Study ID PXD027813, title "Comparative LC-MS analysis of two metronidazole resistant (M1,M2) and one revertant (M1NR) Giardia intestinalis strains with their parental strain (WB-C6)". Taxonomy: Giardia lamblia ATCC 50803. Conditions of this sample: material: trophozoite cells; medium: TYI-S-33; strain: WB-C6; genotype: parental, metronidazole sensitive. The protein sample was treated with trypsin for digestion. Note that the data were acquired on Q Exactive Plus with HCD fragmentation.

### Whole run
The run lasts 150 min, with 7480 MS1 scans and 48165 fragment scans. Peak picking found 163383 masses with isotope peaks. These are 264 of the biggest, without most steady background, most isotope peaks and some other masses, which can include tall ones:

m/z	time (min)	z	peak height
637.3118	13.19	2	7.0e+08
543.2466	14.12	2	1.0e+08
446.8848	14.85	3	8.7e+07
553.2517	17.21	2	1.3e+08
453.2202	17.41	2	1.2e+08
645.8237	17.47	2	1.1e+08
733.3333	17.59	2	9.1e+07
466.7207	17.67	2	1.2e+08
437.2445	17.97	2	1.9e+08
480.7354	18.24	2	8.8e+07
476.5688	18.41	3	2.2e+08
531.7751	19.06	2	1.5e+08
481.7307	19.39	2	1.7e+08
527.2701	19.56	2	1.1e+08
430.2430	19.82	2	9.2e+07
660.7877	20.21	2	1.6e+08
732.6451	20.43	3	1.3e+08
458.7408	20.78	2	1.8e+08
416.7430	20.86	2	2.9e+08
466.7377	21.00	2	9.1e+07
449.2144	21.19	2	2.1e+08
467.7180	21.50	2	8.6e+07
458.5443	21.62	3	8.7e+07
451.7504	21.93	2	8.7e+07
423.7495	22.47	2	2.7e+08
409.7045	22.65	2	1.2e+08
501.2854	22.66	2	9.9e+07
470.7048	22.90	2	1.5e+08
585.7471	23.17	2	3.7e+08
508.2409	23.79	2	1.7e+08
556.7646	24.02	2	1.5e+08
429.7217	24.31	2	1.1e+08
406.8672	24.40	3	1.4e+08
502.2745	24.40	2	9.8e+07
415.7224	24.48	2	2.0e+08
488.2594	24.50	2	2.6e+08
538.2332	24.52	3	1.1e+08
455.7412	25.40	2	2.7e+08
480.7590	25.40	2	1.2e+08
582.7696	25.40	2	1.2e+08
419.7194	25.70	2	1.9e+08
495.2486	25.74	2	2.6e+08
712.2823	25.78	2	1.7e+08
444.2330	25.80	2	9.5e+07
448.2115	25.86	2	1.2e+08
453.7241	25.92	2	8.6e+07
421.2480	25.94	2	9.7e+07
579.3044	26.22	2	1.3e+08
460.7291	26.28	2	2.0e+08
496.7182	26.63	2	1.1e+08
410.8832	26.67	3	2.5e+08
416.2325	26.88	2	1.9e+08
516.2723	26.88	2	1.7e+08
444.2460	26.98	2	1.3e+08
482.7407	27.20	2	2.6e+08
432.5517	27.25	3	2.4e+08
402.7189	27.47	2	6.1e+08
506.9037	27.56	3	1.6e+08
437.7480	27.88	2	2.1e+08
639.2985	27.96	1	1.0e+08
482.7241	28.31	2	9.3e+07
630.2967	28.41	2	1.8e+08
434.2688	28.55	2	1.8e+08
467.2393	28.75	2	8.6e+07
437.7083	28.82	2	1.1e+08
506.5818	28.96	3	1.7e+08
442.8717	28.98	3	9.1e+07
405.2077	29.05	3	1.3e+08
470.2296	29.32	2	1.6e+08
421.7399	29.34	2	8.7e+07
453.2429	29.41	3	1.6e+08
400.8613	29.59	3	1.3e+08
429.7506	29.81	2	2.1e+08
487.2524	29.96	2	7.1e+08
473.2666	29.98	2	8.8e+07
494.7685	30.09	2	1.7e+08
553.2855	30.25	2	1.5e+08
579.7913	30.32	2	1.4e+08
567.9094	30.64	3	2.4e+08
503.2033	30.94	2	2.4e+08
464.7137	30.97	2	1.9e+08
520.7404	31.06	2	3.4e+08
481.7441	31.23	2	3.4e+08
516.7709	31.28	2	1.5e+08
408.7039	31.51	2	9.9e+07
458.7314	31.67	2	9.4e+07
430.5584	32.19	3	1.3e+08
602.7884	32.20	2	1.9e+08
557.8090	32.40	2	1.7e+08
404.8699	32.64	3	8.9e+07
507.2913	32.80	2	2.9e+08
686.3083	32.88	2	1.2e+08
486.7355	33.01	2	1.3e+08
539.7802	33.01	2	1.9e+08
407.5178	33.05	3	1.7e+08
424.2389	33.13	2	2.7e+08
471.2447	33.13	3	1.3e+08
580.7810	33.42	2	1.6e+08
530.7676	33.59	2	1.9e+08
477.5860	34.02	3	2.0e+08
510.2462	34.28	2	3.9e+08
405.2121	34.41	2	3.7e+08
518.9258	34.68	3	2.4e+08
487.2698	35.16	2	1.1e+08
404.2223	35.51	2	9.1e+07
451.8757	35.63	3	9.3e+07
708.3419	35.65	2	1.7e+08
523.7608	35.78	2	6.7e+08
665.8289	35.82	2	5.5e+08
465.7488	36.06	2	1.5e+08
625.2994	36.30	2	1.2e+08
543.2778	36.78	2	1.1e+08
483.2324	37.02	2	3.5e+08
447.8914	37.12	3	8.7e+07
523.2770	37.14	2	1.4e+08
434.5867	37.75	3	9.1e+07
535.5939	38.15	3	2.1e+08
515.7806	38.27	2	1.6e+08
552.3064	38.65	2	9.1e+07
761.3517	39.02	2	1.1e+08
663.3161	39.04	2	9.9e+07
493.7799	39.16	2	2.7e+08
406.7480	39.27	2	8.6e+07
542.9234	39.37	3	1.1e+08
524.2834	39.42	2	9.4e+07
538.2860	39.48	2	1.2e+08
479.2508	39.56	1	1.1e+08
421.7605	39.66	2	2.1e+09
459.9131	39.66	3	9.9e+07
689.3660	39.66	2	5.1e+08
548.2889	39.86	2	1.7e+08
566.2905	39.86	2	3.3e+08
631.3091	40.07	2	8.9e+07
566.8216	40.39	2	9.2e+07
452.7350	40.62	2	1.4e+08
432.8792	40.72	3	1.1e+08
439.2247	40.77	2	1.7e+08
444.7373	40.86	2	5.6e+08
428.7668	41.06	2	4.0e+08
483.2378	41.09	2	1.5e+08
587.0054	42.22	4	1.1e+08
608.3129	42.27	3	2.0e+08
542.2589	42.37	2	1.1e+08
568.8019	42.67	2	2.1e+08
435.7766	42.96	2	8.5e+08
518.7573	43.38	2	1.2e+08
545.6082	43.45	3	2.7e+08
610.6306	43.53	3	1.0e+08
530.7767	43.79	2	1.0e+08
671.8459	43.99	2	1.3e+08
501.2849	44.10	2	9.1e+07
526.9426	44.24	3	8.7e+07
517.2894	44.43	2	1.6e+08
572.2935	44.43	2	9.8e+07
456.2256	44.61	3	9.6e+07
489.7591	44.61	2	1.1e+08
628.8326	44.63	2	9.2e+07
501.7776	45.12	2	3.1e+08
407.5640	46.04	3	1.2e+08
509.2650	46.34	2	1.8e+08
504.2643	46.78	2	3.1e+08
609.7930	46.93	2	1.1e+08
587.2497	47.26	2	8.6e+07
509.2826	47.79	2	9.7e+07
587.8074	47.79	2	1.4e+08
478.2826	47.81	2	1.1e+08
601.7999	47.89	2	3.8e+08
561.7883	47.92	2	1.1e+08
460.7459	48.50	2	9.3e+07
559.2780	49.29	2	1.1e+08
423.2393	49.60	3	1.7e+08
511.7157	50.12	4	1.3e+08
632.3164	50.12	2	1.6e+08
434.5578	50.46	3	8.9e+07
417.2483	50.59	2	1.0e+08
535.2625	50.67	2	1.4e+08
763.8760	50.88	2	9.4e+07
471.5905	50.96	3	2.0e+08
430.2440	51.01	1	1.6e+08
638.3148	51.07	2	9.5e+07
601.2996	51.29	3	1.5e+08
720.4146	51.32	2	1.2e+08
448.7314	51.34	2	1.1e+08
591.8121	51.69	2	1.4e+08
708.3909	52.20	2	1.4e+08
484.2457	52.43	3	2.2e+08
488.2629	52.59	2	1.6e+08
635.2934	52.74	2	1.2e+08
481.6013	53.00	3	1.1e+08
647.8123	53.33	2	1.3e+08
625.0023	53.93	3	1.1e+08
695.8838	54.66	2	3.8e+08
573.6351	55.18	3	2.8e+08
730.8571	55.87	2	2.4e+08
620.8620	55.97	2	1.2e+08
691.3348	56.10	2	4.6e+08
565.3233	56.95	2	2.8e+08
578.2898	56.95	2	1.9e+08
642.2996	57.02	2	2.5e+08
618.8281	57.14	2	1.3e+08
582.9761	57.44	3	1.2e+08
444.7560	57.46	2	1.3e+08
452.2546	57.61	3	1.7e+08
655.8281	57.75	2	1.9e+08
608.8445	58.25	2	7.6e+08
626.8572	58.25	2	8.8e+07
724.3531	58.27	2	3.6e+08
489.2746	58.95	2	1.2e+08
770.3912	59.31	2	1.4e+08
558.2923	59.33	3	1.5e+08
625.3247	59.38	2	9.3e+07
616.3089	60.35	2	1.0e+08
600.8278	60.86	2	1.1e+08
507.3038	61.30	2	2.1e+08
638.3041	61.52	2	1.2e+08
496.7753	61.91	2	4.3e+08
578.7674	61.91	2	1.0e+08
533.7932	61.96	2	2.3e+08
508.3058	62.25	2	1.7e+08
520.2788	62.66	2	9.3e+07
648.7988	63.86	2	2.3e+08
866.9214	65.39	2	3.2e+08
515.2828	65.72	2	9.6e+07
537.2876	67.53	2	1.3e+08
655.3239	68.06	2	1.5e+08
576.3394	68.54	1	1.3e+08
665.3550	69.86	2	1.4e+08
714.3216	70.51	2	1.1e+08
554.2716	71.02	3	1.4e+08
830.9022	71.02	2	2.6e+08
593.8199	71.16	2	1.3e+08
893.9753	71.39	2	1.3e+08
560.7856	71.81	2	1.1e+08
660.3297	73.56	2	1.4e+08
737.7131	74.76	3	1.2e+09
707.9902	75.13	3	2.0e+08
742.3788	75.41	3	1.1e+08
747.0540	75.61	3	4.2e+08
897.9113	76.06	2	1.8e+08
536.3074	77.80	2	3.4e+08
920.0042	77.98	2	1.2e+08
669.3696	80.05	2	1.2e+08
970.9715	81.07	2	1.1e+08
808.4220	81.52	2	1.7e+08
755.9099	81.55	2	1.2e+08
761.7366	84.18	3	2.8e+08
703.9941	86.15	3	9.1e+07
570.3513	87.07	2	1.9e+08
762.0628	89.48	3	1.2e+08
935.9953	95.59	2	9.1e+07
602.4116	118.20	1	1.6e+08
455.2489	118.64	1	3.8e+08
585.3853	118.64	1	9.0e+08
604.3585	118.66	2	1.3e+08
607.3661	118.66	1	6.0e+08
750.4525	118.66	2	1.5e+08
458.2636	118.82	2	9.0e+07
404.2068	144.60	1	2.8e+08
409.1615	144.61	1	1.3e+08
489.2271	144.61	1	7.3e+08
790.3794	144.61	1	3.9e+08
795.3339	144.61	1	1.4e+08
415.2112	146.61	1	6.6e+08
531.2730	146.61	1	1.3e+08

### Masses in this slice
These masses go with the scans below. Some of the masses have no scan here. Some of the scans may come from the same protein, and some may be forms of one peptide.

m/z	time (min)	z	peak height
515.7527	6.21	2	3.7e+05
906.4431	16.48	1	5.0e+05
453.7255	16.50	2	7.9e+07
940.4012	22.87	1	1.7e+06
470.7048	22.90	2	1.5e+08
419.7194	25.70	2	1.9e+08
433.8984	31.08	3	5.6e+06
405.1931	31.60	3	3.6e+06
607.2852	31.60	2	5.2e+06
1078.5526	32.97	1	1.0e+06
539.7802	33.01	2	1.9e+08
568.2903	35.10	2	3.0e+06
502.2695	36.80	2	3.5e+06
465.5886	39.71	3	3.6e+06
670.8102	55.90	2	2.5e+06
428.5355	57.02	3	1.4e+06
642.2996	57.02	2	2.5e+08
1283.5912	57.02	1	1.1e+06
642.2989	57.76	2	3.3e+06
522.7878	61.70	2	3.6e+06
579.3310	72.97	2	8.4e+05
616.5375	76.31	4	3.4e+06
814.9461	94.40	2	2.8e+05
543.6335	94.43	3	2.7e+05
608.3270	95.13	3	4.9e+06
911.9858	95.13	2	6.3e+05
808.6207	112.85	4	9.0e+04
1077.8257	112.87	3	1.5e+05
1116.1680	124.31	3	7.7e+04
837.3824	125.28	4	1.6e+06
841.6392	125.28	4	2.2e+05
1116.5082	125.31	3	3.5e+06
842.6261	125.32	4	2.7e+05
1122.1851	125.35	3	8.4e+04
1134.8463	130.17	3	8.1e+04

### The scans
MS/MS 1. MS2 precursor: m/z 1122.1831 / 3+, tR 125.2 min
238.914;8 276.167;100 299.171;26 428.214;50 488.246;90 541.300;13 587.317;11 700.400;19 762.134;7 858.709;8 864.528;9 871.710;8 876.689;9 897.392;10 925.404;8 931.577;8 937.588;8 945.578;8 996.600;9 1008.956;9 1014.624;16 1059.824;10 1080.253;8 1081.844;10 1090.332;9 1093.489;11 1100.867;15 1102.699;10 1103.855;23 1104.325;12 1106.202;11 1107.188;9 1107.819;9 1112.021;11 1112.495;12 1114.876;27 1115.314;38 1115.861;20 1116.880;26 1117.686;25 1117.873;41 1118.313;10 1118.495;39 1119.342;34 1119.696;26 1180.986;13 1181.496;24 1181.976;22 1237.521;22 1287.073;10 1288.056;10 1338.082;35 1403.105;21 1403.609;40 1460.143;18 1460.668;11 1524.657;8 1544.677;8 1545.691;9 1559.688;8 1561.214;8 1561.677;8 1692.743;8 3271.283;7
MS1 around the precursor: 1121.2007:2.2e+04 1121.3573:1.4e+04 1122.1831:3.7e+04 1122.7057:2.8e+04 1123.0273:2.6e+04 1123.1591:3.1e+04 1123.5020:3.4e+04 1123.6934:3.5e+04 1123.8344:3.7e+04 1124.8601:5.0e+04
Rank 1: NLAEIM(ox)TVLSDNSEHFGDYC(cam)FSDLVPDTR via the M+3 peak
Reliability: 0.90
Source protein: Giardin subunit gamma (P38413)
Peaks accounted for: {"y2": 276.17, "b3": 299.17, "b4": 428.21, "y4": 488.25, "b5": 541.30, "y5": 587.32, "y6": 700.40, "y20++": 1180.99, "y20++ iso1": 1181.50, "y21++": 1237.52, "y22++": 1287.07, "y13": 1544.68, "y13 iso1": 1545.69}

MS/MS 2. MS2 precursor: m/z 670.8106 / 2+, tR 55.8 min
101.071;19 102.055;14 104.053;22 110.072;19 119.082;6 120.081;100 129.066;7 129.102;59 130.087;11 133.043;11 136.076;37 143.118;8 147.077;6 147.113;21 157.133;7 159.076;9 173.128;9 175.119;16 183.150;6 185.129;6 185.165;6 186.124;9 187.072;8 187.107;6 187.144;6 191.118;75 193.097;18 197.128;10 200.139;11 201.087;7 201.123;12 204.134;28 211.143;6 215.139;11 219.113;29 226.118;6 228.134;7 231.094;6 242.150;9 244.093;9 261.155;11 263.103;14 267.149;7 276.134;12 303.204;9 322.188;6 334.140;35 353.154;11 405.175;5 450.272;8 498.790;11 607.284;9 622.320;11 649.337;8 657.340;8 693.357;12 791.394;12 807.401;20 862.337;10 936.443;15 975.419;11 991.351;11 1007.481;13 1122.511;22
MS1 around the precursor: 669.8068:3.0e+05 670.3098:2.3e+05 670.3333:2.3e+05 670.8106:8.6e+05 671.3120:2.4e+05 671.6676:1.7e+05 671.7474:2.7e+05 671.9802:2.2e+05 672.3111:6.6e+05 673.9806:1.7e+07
Rank 1: AFDAENAD(cam)FVGK
Reliability: 0.90
Source protein: Giardin subunit gamma (P38413)
Peaks accounted for: {"imm(E)": 102.06, "imm(F)": 120.08, "y1-H2O": 129.10, "y1-NH3": 130.09, "y1": 147.11, "internal DA-CO": 159.08, "y2-H2O": 186.12, "internal DA": 187.07, "y2-NH3": 187.11, "a2": 191.12, "internal AE": 201.09, "y2": 204.13, "b2": 219.11, "internal EN": 244.09, "internal FD": 263.10, "y3": 303.20, "b3": 334.14, "b4": 405.18, "y4": 450.27, "y5": 622.32, "y6": 693.36, "y7": 807.40, "y8": 936.44, "y9": 1007.48, "y10": 1122.51}

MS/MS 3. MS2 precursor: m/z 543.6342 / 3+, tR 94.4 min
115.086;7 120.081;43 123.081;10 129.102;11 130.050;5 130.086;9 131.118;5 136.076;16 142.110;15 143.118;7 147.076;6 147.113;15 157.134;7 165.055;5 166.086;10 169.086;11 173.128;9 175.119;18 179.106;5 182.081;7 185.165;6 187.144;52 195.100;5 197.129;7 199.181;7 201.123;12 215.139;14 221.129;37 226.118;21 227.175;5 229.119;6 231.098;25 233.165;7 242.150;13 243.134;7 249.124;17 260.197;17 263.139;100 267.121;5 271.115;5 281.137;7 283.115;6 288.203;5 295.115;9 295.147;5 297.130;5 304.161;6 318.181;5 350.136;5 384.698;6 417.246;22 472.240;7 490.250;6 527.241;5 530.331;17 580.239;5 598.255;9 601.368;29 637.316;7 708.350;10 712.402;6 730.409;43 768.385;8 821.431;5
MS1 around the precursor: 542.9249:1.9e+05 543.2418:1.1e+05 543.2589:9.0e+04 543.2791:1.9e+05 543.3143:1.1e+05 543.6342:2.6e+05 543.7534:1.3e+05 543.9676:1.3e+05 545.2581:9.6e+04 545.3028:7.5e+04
Rank 1: LQTEINSLEAIIER
Reliability: 0.99
Source protein: Giardin subunit gamma (P38413)
Peaks accounted for: {"y1": 175.12, "b2": 242.15, "y2": 304.16, "y3": 417.25, "b4": 472.24, "y4": 530.33, "y5": 601.37, "y6-H2O": 712.40, "y6": 730.41, "b7-H2O": 768.39}

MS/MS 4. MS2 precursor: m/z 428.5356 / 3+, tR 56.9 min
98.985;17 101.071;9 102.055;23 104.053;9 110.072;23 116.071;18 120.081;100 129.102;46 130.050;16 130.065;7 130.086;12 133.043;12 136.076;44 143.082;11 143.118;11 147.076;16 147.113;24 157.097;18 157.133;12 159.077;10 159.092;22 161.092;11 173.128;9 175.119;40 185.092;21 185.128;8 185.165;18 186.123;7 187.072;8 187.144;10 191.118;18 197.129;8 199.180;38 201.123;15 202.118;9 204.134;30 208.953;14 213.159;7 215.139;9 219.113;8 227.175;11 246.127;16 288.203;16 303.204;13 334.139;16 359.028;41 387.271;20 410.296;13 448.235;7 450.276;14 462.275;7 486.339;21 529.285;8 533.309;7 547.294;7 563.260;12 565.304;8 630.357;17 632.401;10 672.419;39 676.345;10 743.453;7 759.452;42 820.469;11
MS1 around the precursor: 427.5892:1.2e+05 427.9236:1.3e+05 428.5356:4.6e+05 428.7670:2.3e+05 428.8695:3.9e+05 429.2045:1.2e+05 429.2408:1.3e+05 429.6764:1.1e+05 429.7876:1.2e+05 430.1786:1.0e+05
Compared with scan 2, this peptide measures about 57.02 Da lighter. The peaks in common include that scan's b2, b3, y1, y2, y3 and y4. Moved by the same mass: that scan's y5 to 565.30.
Rank 1: AFDAENADFVGK
Reliability: 0.99
Source protein: Giardin subunit gamma (P38413)
Peaks accounted for: {"imm(E)": 102.06, "imm(F)": 120.08, "y1-H2O": 129.10, "y1-NH3": 130.09, "y1": 147.11, "y2-H2O": 186.12, "a2": 191.12, "y2": 204.13, "b2": 219.11, "y3": 303.20, "b3": 334.14, "y4": 450.28, "y5-H2O": 547.29, "y5": 565.30}

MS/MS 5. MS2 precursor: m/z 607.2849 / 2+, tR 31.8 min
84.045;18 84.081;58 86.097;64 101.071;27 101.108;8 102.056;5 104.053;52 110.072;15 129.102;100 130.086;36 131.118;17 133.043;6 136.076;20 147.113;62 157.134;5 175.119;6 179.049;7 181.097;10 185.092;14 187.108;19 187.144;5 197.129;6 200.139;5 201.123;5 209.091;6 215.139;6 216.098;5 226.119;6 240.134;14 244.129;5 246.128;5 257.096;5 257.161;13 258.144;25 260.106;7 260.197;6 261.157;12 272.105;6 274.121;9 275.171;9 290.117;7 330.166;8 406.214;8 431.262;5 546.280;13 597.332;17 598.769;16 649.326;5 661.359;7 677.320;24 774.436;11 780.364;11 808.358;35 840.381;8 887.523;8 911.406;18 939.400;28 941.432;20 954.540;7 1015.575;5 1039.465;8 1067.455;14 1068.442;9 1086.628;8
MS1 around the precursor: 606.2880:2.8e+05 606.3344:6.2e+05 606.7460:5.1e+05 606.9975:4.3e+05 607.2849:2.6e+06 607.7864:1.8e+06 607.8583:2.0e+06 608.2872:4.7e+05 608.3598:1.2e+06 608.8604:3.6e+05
Rank 1: RFNQMMMQK
Reliability: 0.99
Source protein: Giardin subunit gamma (P38413)
Peaks accounted for: {"imm(Q-NH3)": 84.05, "imm(K-NH3)": 84.08, "imm(Q)": 101.07, "imm(K)": 101.11, "imm(M)": 104.05, "y1-H2O": 129.10, "y1-NH3": 130.09, "y1": 147.11, "y2-H2O": 257.16, "y2-NH3": 258.14, "y2": 275.17, "y3": 406.21, "b4": 546.28, "prec-NH3++": 598.77, "a5": 649.33, "b5": 677.32, "a6": 780.36, "b6": 808.36, "a7": 911.41, "b7": 939.40, "a8": 1039.47, "b8": 1067.46}

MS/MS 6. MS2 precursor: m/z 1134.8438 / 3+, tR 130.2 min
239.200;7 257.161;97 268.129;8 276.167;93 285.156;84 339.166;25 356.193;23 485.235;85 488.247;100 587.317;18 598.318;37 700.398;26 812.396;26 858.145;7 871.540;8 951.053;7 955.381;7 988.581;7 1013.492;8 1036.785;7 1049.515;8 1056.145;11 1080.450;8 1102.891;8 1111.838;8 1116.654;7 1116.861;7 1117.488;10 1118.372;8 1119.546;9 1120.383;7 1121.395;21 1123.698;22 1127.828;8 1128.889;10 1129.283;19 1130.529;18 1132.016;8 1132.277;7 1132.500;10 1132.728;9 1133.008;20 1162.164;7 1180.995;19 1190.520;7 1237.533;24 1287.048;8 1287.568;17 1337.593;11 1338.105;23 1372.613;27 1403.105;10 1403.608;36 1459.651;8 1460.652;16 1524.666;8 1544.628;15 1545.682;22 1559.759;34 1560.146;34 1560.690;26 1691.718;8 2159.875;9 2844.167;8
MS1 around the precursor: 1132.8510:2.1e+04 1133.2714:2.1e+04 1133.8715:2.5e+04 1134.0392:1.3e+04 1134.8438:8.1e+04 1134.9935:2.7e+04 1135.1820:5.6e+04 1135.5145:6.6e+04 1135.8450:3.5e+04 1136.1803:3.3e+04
Rank 1: (cam)-NLAEIMTVLSDNSEHFGDYC(cam)FSDLVPDTR
Reliability: 0.70
Source protein: Giardin subunit gamma (P38413), if the peptide is right
Peaks accounted for: {"a2": 257.16, "b2-NH3": 268.13, "y2": 276.17, "b2": 285.16, "b3-NH3": 339.17, "b3": 356.19, "b4": 485.24, "y4": 488.25, "y5": 587.32, "b5": 598.32, "y6": 700.40, "b7-H2O": 812.40, "y9": 1049.52, "y20++": 1181.00, "y21++": 1237.53, "y23++": 1337.59, "y23++ iso1": 1338.11, "y11": 1372.61, "y24++": 1403.11, "y25++": 1459.65}

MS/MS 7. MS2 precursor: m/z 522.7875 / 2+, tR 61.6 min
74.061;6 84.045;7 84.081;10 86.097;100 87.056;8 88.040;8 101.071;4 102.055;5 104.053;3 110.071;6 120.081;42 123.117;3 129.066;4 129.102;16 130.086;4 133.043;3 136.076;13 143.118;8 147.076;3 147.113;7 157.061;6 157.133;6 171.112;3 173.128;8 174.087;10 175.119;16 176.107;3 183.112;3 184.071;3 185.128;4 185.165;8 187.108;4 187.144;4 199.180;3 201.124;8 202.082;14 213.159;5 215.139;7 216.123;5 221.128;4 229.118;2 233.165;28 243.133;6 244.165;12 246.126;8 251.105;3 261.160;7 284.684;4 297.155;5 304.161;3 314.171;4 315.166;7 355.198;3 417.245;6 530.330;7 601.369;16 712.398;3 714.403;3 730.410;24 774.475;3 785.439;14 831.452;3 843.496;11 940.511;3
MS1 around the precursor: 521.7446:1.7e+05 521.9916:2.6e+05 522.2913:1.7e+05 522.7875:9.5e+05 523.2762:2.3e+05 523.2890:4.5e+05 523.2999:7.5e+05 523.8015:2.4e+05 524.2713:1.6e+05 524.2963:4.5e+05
Relative to scan 3, the neutral mass is about 584.32 Da lighter. The peaks in common include scan 3's y1, y2, y3, y4, y5 and y6.
Rank 1: NSLEAIIER
Reliability: 0.99
Source protein: Giardin subunit gamma (P38413)
Peaks accounted for: {"imm(E-H2O)": 84.05, "imm(L/I)": 86.10, "a1": 87.06, "imm(E)": 102.06, "internal AI-CO": 157.13, "internal SL-CO": 173.13, "a2": 174.09, "y1": 175.12, "internal SL-H2O": 183.11, "b2-H2O": 184.07, "internal AI": 185.13, "internal SL": 201.12, "b2": 202.08, "internal LE-CO": 215.14, "internal LE": 243.13, "b3-H2O": 297.16, "y2": 304.16, "internal LEA": 314.17, "b3": 315.17, "y3": 417.25, "y4": 530.33, "y5": 601.37, "y6-H2O": 712.40, "y6": 730.41, "y7": 843.50}

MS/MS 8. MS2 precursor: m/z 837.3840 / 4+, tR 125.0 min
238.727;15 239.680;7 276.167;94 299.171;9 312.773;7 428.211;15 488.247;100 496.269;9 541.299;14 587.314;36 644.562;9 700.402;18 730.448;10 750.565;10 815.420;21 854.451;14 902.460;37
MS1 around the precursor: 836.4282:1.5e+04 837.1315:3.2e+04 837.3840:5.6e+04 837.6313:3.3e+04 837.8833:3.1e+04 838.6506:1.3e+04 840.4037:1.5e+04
Rank 1: NLAEIMTVLSDNSEHFGDYC(cam)FSDLVPDTR via the M+1 peak
Reliability: 0.90
Source protein: Giardin subunit gamma (P38413)
Peaks accounted for: {"y2": 276.17, "b3": 299.17, "b4": 428.21, "y4": 488.25, "b5": 541.30, "y5": 587.31, "y6": 700.40, "y7": 815.42, "b8-H2O": 854.45, "y8": 902.46}

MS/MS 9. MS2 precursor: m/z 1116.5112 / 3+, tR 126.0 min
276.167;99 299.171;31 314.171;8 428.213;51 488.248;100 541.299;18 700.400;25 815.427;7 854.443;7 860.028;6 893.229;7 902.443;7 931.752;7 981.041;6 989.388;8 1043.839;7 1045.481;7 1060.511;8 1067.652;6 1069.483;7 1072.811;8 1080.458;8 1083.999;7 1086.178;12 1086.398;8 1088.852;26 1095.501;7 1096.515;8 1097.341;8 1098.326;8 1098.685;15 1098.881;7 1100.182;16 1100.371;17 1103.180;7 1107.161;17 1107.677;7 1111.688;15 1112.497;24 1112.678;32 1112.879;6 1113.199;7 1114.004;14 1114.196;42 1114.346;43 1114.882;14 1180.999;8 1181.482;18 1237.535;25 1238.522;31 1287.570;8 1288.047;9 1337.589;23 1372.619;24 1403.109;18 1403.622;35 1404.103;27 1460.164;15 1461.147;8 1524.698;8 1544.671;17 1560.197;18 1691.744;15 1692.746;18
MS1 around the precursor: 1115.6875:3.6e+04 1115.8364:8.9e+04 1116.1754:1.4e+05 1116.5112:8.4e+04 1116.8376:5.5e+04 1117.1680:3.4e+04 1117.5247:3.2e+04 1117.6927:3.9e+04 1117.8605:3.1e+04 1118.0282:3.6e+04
Rank 1: NLAEIMTVLSDNSEHFGDYC(cam)FSDLVPDTR via the M+2 peak
Reliability: 0.98
Source protein: Giardin subunit gamma (P38413)
Peaks accounted for: {"y2": 276.17, "b3": 299.17, "internal LAE": 314.17, "b4": 428.21, "y4": 488.25, "b5": 541.30, "y6": 700.40, "y7": 815.43, "b8-H2O": 854.44, "y20++": 1181.00, "y21++": 1237.54, "y23++": 1337.59, "y11": 1372.62, "y24++": 1403.11, "y24++ iso1": 1403.62, "y13": 1544.67, "y14": 1691.74, "y14 iso1": 1692.75}

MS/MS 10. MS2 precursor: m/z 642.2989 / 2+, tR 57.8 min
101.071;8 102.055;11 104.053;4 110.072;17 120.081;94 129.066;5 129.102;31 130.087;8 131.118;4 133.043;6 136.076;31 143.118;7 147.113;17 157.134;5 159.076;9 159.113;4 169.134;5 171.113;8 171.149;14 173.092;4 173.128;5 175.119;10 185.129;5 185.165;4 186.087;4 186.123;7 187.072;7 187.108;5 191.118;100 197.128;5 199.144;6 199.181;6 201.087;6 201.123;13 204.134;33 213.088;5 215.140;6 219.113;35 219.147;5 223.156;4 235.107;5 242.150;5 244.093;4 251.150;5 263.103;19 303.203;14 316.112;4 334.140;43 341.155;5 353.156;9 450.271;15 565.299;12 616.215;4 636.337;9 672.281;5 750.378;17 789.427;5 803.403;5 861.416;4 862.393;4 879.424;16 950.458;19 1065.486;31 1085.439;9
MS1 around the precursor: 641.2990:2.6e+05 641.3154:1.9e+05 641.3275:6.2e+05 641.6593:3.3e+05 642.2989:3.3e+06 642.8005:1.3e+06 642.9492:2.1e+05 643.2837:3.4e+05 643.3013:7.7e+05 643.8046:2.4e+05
Same neutral mass as scan 4, in a different charge state. Shared peaks include that scan's b2, b3, y1, y2, y3, y4 and y5.
Rank 1: AFDAENADFVGK
Reliability: 0.99
Source protein: Giardin subunit gamma (P38413)
Peaks accounted for: {"imm(E)": 102.06, "imm(F)": 120.08, "y1-H2O": 129.10, "y1-NH3": 130.09, "y1": 147.11, "internal DA-CO": 159.08, "internal AE-CO": 173.09, "internal NA": 186.09, "y2-H2O": 186.12, "internal DA": 187.07, "y2-NH3": 187.11, "a2": 191.12, "internal AE": 201.09, "y2": 204.13, "b2": 219.11, "internal FD-CO": 235.11, "internal EN": 244.09, "internal FD": 263.10, "y3": 303.20, "internal DAE": 316.11, "b3": 334.14, "y4": 450.27, "y5": 565.30, "y6": 636.34, "y7": 750.38, "y8-H2O": 861.42, "y8-NH3": 862.39, "y8": 879.42, "y9": 950.46, "y10": 1065.49}

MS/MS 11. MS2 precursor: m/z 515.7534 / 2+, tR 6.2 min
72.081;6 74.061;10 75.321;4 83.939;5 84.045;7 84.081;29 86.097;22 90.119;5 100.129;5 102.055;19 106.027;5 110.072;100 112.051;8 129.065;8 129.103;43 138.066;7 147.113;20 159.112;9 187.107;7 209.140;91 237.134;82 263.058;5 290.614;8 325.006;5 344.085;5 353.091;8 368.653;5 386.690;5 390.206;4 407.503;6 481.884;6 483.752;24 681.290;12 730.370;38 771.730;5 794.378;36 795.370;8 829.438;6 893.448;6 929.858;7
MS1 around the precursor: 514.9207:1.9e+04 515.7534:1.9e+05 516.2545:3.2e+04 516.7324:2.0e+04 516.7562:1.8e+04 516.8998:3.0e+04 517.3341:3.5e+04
Rank 1: HVISGM(ox)NEK
Reliability: 0.99
Source protein: Giardin subunit gamma (P38413)
Peaks accounted for: {"imm(V)": 72.08, "imm(E-H2O)": 84.05, "imm(K-NH3)": 84.08, "imm(L/I)": 86.10, "imm(E)": 102.06, "imm(H)": 110.07, "y1-H2O": 129.10, "y1": 147.11, "a2": 209.14, "b2": 237.13, "y6": 681.29, "y7": 794.38, "y8": 893.45}

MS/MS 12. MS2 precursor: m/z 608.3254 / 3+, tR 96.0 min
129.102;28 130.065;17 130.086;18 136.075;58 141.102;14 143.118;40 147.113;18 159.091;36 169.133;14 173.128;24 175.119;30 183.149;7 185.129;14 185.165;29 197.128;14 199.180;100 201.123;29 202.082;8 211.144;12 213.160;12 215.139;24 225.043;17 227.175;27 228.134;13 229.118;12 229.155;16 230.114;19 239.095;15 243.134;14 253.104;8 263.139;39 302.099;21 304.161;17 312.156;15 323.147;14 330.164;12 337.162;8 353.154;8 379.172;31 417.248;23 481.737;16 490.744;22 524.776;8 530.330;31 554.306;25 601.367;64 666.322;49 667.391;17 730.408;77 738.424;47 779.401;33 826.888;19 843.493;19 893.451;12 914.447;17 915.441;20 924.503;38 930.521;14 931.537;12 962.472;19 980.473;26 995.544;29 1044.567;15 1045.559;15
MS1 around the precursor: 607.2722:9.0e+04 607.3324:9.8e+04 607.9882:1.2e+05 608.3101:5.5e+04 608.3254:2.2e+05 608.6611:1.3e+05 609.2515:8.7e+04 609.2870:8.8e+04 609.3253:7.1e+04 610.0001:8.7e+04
Against scan 3, the neutral mass is about 194.07 Da heavier. Shared peaks include that scan's y1, y2, y3, y4, y5 and y6. Shifted by that mass: that scan's b4 to 666.32 (b6 here).
Rank 1: HGLQTEINSLEAIIER
Reliability: 0.99
Source protein: Giardin subunit gamma (P38413)
Peaks accounted for: {"y1": 175.12, "y2": 304.16, "internal SLE-H2O": 312.16, "internal SLE": 330.16, "y3": 417.25, "b9-H2O++": 481.74, "b9++": 490.74, "y4": 530.33, "y5": 601.37, "b6": 666.32, "y6": 730.41, "b7": 779.40, "y7": 843.49, "b8": 893.45, "y8": 930.52, "b9-H2O": 962.47, "b9": 980.47, "y9": 1044.57}

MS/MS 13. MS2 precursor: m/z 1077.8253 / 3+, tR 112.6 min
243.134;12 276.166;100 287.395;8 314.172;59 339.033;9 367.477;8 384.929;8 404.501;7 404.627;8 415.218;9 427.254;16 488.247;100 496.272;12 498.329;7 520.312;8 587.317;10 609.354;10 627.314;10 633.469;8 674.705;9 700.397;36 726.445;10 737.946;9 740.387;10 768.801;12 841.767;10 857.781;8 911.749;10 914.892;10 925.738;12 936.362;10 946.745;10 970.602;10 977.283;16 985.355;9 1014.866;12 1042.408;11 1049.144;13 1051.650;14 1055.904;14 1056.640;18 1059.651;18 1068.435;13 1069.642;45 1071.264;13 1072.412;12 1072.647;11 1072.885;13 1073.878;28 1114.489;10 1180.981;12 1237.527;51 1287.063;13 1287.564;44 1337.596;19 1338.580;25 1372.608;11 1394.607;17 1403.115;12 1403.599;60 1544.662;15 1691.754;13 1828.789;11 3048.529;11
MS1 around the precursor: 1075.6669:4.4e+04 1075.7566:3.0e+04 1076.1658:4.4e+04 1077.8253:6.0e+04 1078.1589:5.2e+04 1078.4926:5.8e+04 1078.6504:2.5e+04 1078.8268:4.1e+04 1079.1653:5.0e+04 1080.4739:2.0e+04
Rank 1: LAEIMTVLSDNSEHFGDYC(cam)FSDLVPDTR
Reliability: 0.99
Source protein: Giardin subunit gamma (P38413)
Peaks accounted for: {"internal EI": 243.13, "y2": 276.17, "b3": 314.17, "internal VLSD": 415.22, "b4": 427.25, "y4": 488.25, "y5": 587.32, "y6": 700.40, "b7-H2O": 740.39, "y15++": 914.89, "y20++": 1180.98, "y21++": 1237.53, "y22++": 1287.06, "y23++": 1337.60, "y11": 1372.61, "y24-NH3++": 1394.61, "y24++": 1403.12, "y13": 1544.66, "y14": 1691.75, "y15": 1828.79}

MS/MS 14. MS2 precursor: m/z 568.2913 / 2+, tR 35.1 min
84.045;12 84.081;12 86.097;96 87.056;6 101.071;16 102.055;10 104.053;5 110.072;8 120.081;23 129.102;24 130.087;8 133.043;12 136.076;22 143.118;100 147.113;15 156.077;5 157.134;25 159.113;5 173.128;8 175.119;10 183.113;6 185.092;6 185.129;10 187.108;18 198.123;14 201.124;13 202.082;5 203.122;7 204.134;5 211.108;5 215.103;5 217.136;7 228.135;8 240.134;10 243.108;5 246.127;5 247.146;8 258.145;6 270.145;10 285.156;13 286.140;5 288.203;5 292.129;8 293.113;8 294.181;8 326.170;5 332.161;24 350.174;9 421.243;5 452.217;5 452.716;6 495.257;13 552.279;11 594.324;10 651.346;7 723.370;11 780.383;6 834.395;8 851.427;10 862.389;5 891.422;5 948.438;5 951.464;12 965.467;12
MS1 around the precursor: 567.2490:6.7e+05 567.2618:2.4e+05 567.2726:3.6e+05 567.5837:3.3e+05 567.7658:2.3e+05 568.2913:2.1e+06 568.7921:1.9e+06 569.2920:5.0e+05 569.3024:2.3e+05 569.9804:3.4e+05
Rank 1: no confident match

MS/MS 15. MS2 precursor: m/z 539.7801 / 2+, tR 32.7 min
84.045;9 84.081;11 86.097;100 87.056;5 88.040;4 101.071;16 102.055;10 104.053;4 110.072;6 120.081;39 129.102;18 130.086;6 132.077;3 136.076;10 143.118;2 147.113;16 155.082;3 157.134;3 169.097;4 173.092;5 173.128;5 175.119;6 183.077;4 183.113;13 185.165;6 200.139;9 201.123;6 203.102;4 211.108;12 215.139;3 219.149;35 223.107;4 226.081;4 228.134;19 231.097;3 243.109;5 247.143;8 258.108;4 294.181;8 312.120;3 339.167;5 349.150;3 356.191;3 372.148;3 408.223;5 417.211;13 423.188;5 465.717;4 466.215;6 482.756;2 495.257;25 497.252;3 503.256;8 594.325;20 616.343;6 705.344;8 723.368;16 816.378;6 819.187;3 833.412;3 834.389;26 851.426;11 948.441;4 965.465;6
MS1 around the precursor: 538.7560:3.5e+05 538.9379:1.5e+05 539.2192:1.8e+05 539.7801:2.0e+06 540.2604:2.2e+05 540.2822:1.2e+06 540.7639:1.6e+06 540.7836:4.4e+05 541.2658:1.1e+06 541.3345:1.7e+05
Rank 1: LNQEVSNFK
Reliability: 0.99
Source protein: Giardin subunit gamma (P38413)
Peaks accounted for: {"imm(E-H2O)": 84.05, "imm(K-NH3)": 84.08, "imm(L/I)": 86.10, "imm(N)": 87.06, "imm(Q)": 101.07, "imm(E)": 102.06, "imm(F)": 120.08, "y1-H2O": 129.10, "y1-NH3": 130.09, "y1": 147.11, "a2": 200.14, "b2-NH3": 211.11, "b2": 228.13, "internal NQ": 243.11, "internal QE": 258.11, "y2": 294.18, "b3-NH3": 339.17, "internal SNF": 349.15, "b3": 356.19, "y3": 408.22, "y7-H2O++": 417.21, "y4": 495.26, "y5": 594.33, "y6": 723.37, "y7-H2O": 833.41, "y7-NH3": 834.39, "y7": 851.43, "y8-NH3": 948.44, "y8": 965.47}

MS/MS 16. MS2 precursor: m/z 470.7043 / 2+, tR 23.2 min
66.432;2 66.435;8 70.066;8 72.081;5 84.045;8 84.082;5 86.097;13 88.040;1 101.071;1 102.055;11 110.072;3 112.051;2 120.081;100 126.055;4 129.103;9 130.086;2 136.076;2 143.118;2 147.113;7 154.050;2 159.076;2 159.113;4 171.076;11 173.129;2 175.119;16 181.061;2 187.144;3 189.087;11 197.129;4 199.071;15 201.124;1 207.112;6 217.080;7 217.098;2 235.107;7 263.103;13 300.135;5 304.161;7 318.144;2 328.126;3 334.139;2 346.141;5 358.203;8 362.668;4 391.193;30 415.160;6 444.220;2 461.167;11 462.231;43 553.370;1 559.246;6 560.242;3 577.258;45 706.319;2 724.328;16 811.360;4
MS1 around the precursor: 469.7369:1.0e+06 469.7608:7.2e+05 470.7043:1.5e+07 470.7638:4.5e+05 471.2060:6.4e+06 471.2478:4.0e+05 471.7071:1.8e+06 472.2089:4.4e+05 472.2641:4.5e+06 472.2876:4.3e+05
Rank 1: ESFDASER
Reliability: 0.99
Source protein: Giardin subunit gamma (P38413)
Peaks accounted for: {"imm(E-H2O)": 84.05, "imm(D)": 88.04, "a1": 102.06, "imm(F)": 120.08, "internal AS": 159.08, "y1": 175.12, "a2": 189.09, "b2-H2O": 199.07, "internal SF-CO": 207.11, "b2": 217.08, "internal SF-H2O": 217.10, "internal SF": 235.11, "internal FD": 263.10, "y2": 304.16, "internal FDA": 334.14, "b3-H2O": 346.14, "y6++": 362.67, "y3": 391.19, "y4-H2O": 444.22, "b4-H2O": 461.17, "y4": 462.23, "y5-H2O": 559.25, "y5": 577.26, "y6-H2O": 706.32, "y6": 724.33, "y7": 811.36}

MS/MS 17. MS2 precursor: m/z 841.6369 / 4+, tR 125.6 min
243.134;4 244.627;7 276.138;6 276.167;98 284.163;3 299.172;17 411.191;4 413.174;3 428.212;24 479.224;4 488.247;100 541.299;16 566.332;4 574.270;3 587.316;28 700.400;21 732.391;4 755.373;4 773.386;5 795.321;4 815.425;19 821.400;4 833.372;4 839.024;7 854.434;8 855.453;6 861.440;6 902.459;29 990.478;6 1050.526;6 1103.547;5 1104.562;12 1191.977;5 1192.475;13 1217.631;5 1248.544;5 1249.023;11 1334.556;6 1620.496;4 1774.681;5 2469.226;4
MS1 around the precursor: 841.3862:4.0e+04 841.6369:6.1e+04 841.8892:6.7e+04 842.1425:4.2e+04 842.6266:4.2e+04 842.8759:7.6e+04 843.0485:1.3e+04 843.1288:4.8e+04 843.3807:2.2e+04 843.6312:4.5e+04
Rank 1: NLAEIMTVLSDNSEH(ox)FGDYC(cam)FSDLVPDTR via the M+2 peak
Reliability: 0.85
Source protein: Giardin subunit gamma (P38413)
Peaks accounted for: {"internal EI": 243.13, "y4++": 244.63, "y2": 276.17, "b3": 299.17, "b4-NH3": 411.19, "b4": 428.21, "y4": 488.25, "b5": 541.30, "y5": 587.32, "y6": 700.40, "b7-H2O": 755.37, "b7": 773.39, "y7": 815.43, "y8": 902.46}

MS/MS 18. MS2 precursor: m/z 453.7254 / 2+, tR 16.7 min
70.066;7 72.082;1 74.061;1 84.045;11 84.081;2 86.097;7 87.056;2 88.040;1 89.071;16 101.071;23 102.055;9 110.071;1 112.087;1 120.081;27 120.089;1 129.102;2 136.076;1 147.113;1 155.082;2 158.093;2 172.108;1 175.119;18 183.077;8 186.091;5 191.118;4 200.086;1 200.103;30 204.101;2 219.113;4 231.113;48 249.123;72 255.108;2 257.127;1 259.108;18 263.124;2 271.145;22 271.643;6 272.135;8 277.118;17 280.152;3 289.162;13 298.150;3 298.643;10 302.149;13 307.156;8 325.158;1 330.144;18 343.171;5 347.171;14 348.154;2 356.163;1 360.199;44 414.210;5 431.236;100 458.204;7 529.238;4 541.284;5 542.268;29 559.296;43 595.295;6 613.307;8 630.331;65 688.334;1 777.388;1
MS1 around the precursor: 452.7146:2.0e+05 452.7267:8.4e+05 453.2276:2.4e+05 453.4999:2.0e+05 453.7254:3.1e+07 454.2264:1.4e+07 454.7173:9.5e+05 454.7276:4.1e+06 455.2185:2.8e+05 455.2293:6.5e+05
Rank 1: EFAQAANR
Reliability: 0.99
Source protein: Giardin subunit gamma (P38413)
Peaks accounted for: {"imm(E-H2O)": 84.05, "imm(N)": 87.06, "imm(Q)": 101.07, "a1": 102.06, "imm(R-NH3)": 112.09, "imm(F)": 120.08, "y1-NH3": 158.09, "internal AQ-CO": 172.11, "y1": 175.12, "internal FA-CO": 191.12, "internal AQ": 200.10, "internal FA": 219.11, "a2": 249.12, "b2-H2O": 259.11, "y2-NH3": 272.14, "b2": 277.12, "y5++": 280.15, "y2": 289.16, "y6-NH3++": 307.16, "b3-H2O": 330.14, "y3-NH3": 343.17, "internal FAQ": 347.17, "b3": 348.15, "y3": 360.20, "y4-NH3": 414.21, "y4": 431.24, "b4-H2O": 458.20, "b5-H2O": 529.24, "y5-NH3": 542.27, "y5": 559.30, "y6-NH3": 613.31, "y6": 630.33}

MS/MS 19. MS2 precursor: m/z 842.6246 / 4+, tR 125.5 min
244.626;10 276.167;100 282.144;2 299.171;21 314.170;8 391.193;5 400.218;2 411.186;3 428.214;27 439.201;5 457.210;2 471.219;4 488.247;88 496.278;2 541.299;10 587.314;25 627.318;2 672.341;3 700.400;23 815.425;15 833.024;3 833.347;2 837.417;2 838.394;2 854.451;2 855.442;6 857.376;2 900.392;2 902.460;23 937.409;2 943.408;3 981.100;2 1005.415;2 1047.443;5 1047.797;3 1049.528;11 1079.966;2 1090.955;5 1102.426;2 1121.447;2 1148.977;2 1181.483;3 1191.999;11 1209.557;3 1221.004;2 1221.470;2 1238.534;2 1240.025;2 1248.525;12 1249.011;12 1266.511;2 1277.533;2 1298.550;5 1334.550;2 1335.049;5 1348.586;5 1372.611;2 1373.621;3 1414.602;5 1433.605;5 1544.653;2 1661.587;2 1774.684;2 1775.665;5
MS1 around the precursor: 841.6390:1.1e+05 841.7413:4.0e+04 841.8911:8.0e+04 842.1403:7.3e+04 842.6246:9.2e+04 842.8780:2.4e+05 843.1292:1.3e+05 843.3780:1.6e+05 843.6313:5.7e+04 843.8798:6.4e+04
Rank 1: not identified

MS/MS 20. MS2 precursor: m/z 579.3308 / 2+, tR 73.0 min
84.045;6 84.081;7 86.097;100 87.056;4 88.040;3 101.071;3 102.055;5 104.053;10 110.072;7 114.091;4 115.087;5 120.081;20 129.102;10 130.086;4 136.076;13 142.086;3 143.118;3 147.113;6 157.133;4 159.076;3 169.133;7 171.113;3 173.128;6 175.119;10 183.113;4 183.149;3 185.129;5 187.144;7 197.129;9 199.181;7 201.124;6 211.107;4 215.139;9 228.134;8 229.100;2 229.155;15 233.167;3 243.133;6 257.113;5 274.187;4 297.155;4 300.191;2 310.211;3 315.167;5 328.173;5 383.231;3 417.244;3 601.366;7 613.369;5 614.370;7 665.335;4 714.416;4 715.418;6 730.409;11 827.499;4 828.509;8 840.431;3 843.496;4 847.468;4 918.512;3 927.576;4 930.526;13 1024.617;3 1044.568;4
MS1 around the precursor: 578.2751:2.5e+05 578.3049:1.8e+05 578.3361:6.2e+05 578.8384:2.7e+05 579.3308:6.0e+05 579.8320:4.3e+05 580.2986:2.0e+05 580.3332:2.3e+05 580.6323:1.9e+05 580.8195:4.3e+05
Relative to scan 7, the neutral mass is about 113.09 Da heavier. Shared peaks include scan 7's y1, y3, y5, y6 and y7. Moved by the same mass: scan 7's b2 to 315.17 (b3 here).
Rank 1: INSLEAIIER
Reliability: 0.99
Source protein: Giardin subunit gamma (P38413)
Peaks accounted for: {"imm(E-H2O)": 84.05, "imm(L/I)": 86.10, "imm(N)": 87.06, "imm(E)": 102.06, "y1": 175.12, "b2-NH3": 211.11, "b2": 228.13, "b3-H2O": 297.16, "b3": 315.17, "y3": 417.24, "y5": 601.37, "y6": 730.41, "y7": 843.50, "y8": 930.53, "y9": 1044.57}

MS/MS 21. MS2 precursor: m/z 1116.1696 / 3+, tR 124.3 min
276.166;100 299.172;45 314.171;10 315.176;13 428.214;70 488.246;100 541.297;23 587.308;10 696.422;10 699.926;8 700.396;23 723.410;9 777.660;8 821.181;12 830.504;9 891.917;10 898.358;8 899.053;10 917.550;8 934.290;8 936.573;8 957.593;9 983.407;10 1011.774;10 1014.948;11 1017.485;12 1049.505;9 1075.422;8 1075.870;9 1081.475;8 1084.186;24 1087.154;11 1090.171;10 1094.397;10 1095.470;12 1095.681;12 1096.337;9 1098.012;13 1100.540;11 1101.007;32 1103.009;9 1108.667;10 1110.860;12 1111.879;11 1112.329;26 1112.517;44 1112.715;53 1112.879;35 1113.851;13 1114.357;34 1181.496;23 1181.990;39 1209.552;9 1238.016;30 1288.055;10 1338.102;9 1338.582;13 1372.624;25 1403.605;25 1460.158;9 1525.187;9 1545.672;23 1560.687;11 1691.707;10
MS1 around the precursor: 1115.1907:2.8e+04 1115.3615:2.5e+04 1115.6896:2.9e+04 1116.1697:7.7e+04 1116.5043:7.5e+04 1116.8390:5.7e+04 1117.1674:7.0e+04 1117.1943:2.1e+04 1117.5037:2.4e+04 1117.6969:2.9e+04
Compared with scan 13, the neutral mass is about 115.03 Da heavier. Shared peaks include that scan's y2, y4, y5, y6 and y11.
Rank 1: NLAEIMTVLSDN(deam)SEHFGDYC(cam)FSDLVPDTR
Reliability: 0.55
Source protein: Giardin subunit gamma (P38413), if the peptide is right
Peaks accounted for: {"y2": 276.17, "b3": 299.17, "internal LAE": 314.17, "b4": 428.21, "y4": 488.25, "b5": 541.30, "y5": 587.31, "y6": 700.40, "y9": 1049.51, "y20++": 1181.50, "y20++ iso1": 1181.99, "y10": 1209.55, "y21++": 1238.02, "y23++": 1338.10, "y11": 1372.62, "y24++": 1403.61, "y25++": 1460.16, "y14": 1691.71}

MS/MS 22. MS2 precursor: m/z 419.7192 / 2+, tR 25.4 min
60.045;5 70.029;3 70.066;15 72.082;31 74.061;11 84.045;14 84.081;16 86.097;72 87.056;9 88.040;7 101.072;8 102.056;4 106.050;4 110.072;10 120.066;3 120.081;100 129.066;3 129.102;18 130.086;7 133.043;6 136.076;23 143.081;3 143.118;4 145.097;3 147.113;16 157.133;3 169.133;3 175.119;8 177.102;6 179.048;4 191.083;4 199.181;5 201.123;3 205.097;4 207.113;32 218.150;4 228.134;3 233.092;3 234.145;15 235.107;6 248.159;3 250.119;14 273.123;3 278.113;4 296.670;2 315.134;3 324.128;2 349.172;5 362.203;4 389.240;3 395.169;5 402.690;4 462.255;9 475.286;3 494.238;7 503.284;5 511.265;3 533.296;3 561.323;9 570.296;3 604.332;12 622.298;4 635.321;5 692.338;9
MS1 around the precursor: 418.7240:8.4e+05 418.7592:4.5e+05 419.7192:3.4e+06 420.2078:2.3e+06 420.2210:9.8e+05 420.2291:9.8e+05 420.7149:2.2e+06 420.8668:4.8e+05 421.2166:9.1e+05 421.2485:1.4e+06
Rank 1: NYVIDSK
Reliability: 0.80
Other possibilities: SFAESVAK [0.15]
More than one sequence is compatible with the scan.
Peaks accounted for, assuming the first: {"imm(S)": 60.05, "imm(V)": 72.08, "imm(K-NH3)": 84.08, "imm(L/I)": 86.10, "a1": 87.06, "imm(D)": 88.04, "y1-H2O": 129.10, "y1-NH3": 130.09, "imm(Y)": 136.08, "y1": 147.11, "y2": 234.15, "a2": 250.12, "b2": 278.11, "y3": 349.17, "y4": 462.26, "y5": 561.32}

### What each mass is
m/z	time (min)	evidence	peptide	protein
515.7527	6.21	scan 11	HVISGM(ox)NEK	Giardin subunit gamma (P38413)
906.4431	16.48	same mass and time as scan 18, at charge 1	EFAQAANR	Giardin subunit gamma (P38413)
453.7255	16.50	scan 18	EFAQAANR	Giardin subunit gamma (P38413)
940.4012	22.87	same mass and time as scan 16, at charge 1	ESFDASER	Giardin subunit gamma (P38413)
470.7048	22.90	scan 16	ESFDASER	Giardin subunit gamma (P38413)
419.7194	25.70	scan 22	NYVIDSK (uncertain)	-
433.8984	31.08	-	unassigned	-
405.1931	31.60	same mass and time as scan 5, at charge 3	RFNQMMMQK	Giardin subunit gamma (P38413)
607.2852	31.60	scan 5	RFNQMMMQK	Giardin subunit gamma (P38413)
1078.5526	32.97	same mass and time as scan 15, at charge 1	LNQEVSNFK	Giardin subunit gamma (P38413)
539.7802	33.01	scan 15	LNQEVSNFK	Giardin subunit gamma (P38413)
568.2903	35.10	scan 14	unassigned	-
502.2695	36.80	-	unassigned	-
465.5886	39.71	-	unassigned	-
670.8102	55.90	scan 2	AFDAENAD(cam)FVGK	Giardin subunit gamma (P38413)
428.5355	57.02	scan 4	AFDAENADFVGK	Giardin subunit gamma (P38413)
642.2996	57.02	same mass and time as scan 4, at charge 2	AFDAENADFVGK	Giardin subunit gamma (P38413)
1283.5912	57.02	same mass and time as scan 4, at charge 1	AFDAENADFVGK	Giardin subunit gamma (P38413)
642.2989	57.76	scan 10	AFDAENADFVGK	Giardin subunit gamma (P38413)
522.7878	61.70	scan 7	NSLEAIIER	Giardin subunit gamma (P38413)
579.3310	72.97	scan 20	INSLEAIIER	Giardin subunit gamma (P38413)
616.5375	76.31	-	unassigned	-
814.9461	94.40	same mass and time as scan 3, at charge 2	LQTEINSLEAIIER	Giardin subunit gamma (P38413)
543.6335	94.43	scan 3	LQTEINSLEAIIER	Giardin subunit gamma (P38413)
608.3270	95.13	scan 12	HGLQTEINSLEAIIER	Giardin subunit gamma (P38413)
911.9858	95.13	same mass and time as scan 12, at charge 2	HGLQTEINSLEAIIER	Giardin subunit gamma (P38413)
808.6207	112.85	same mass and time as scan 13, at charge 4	LAEIMTVLSDNSEHFGDYC(cam)FSDLVPDTR	Giardin subunit gamma (P38413)
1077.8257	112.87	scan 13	LAEIMTVLSDNSEHFGDYC(cam)FSDLVPDTR	Giardin subunit gamma (P38413)
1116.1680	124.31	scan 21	NLAEIMTVLSDN(deam)SEHFGDYC(cam)FSDLVPDTR (uncertain)	Giardin subunit gamma (P38413), if the peptide is right
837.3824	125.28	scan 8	NLAEIMTVLSDNSEHFGDYC(cam)FSDLVPDTR via the M+1 peak	Giardin subunit gamma (P38413)
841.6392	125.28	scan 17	NLAEIMTVLSDNSEH(ox)FGDYC(cam)FSDLVPDTR via the M+2 peak	Giardin subunit gamma (P38413)
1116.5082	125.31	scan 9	NLAEIMTVLSDNSEHFGDYC(cam)FSDLVPDTR via the M+2 peak	Giardin subunit gamma (P38413)
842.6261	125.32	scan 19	unassigned	-
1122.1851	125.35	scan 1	NLAEIM(ox)TVLSDNSEHFGDYC(cam)FSDLVPDTR via the M+3 peak	Giardin subunit gamma (P38413)
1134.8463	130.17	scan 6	(cam)-NLAEIMTVLSDNSEHFGDYC(cam)FSDLVPDTR (uncertain)	Giardin subunit gamma (P38413), if the peptide is right

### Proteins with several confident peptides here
- Scans 1, 2, 3, 4, 5, 7, 8, 9, 10, 11, 12, 13, 15, 16, 17, 18 and 20: 12 peptides of Giardin subunit gamma (P38413). These scans cover residues 145-156, 184-224, 232-240 and 263-300 of its 311 residues. Scans 6 and 21 may belong here too.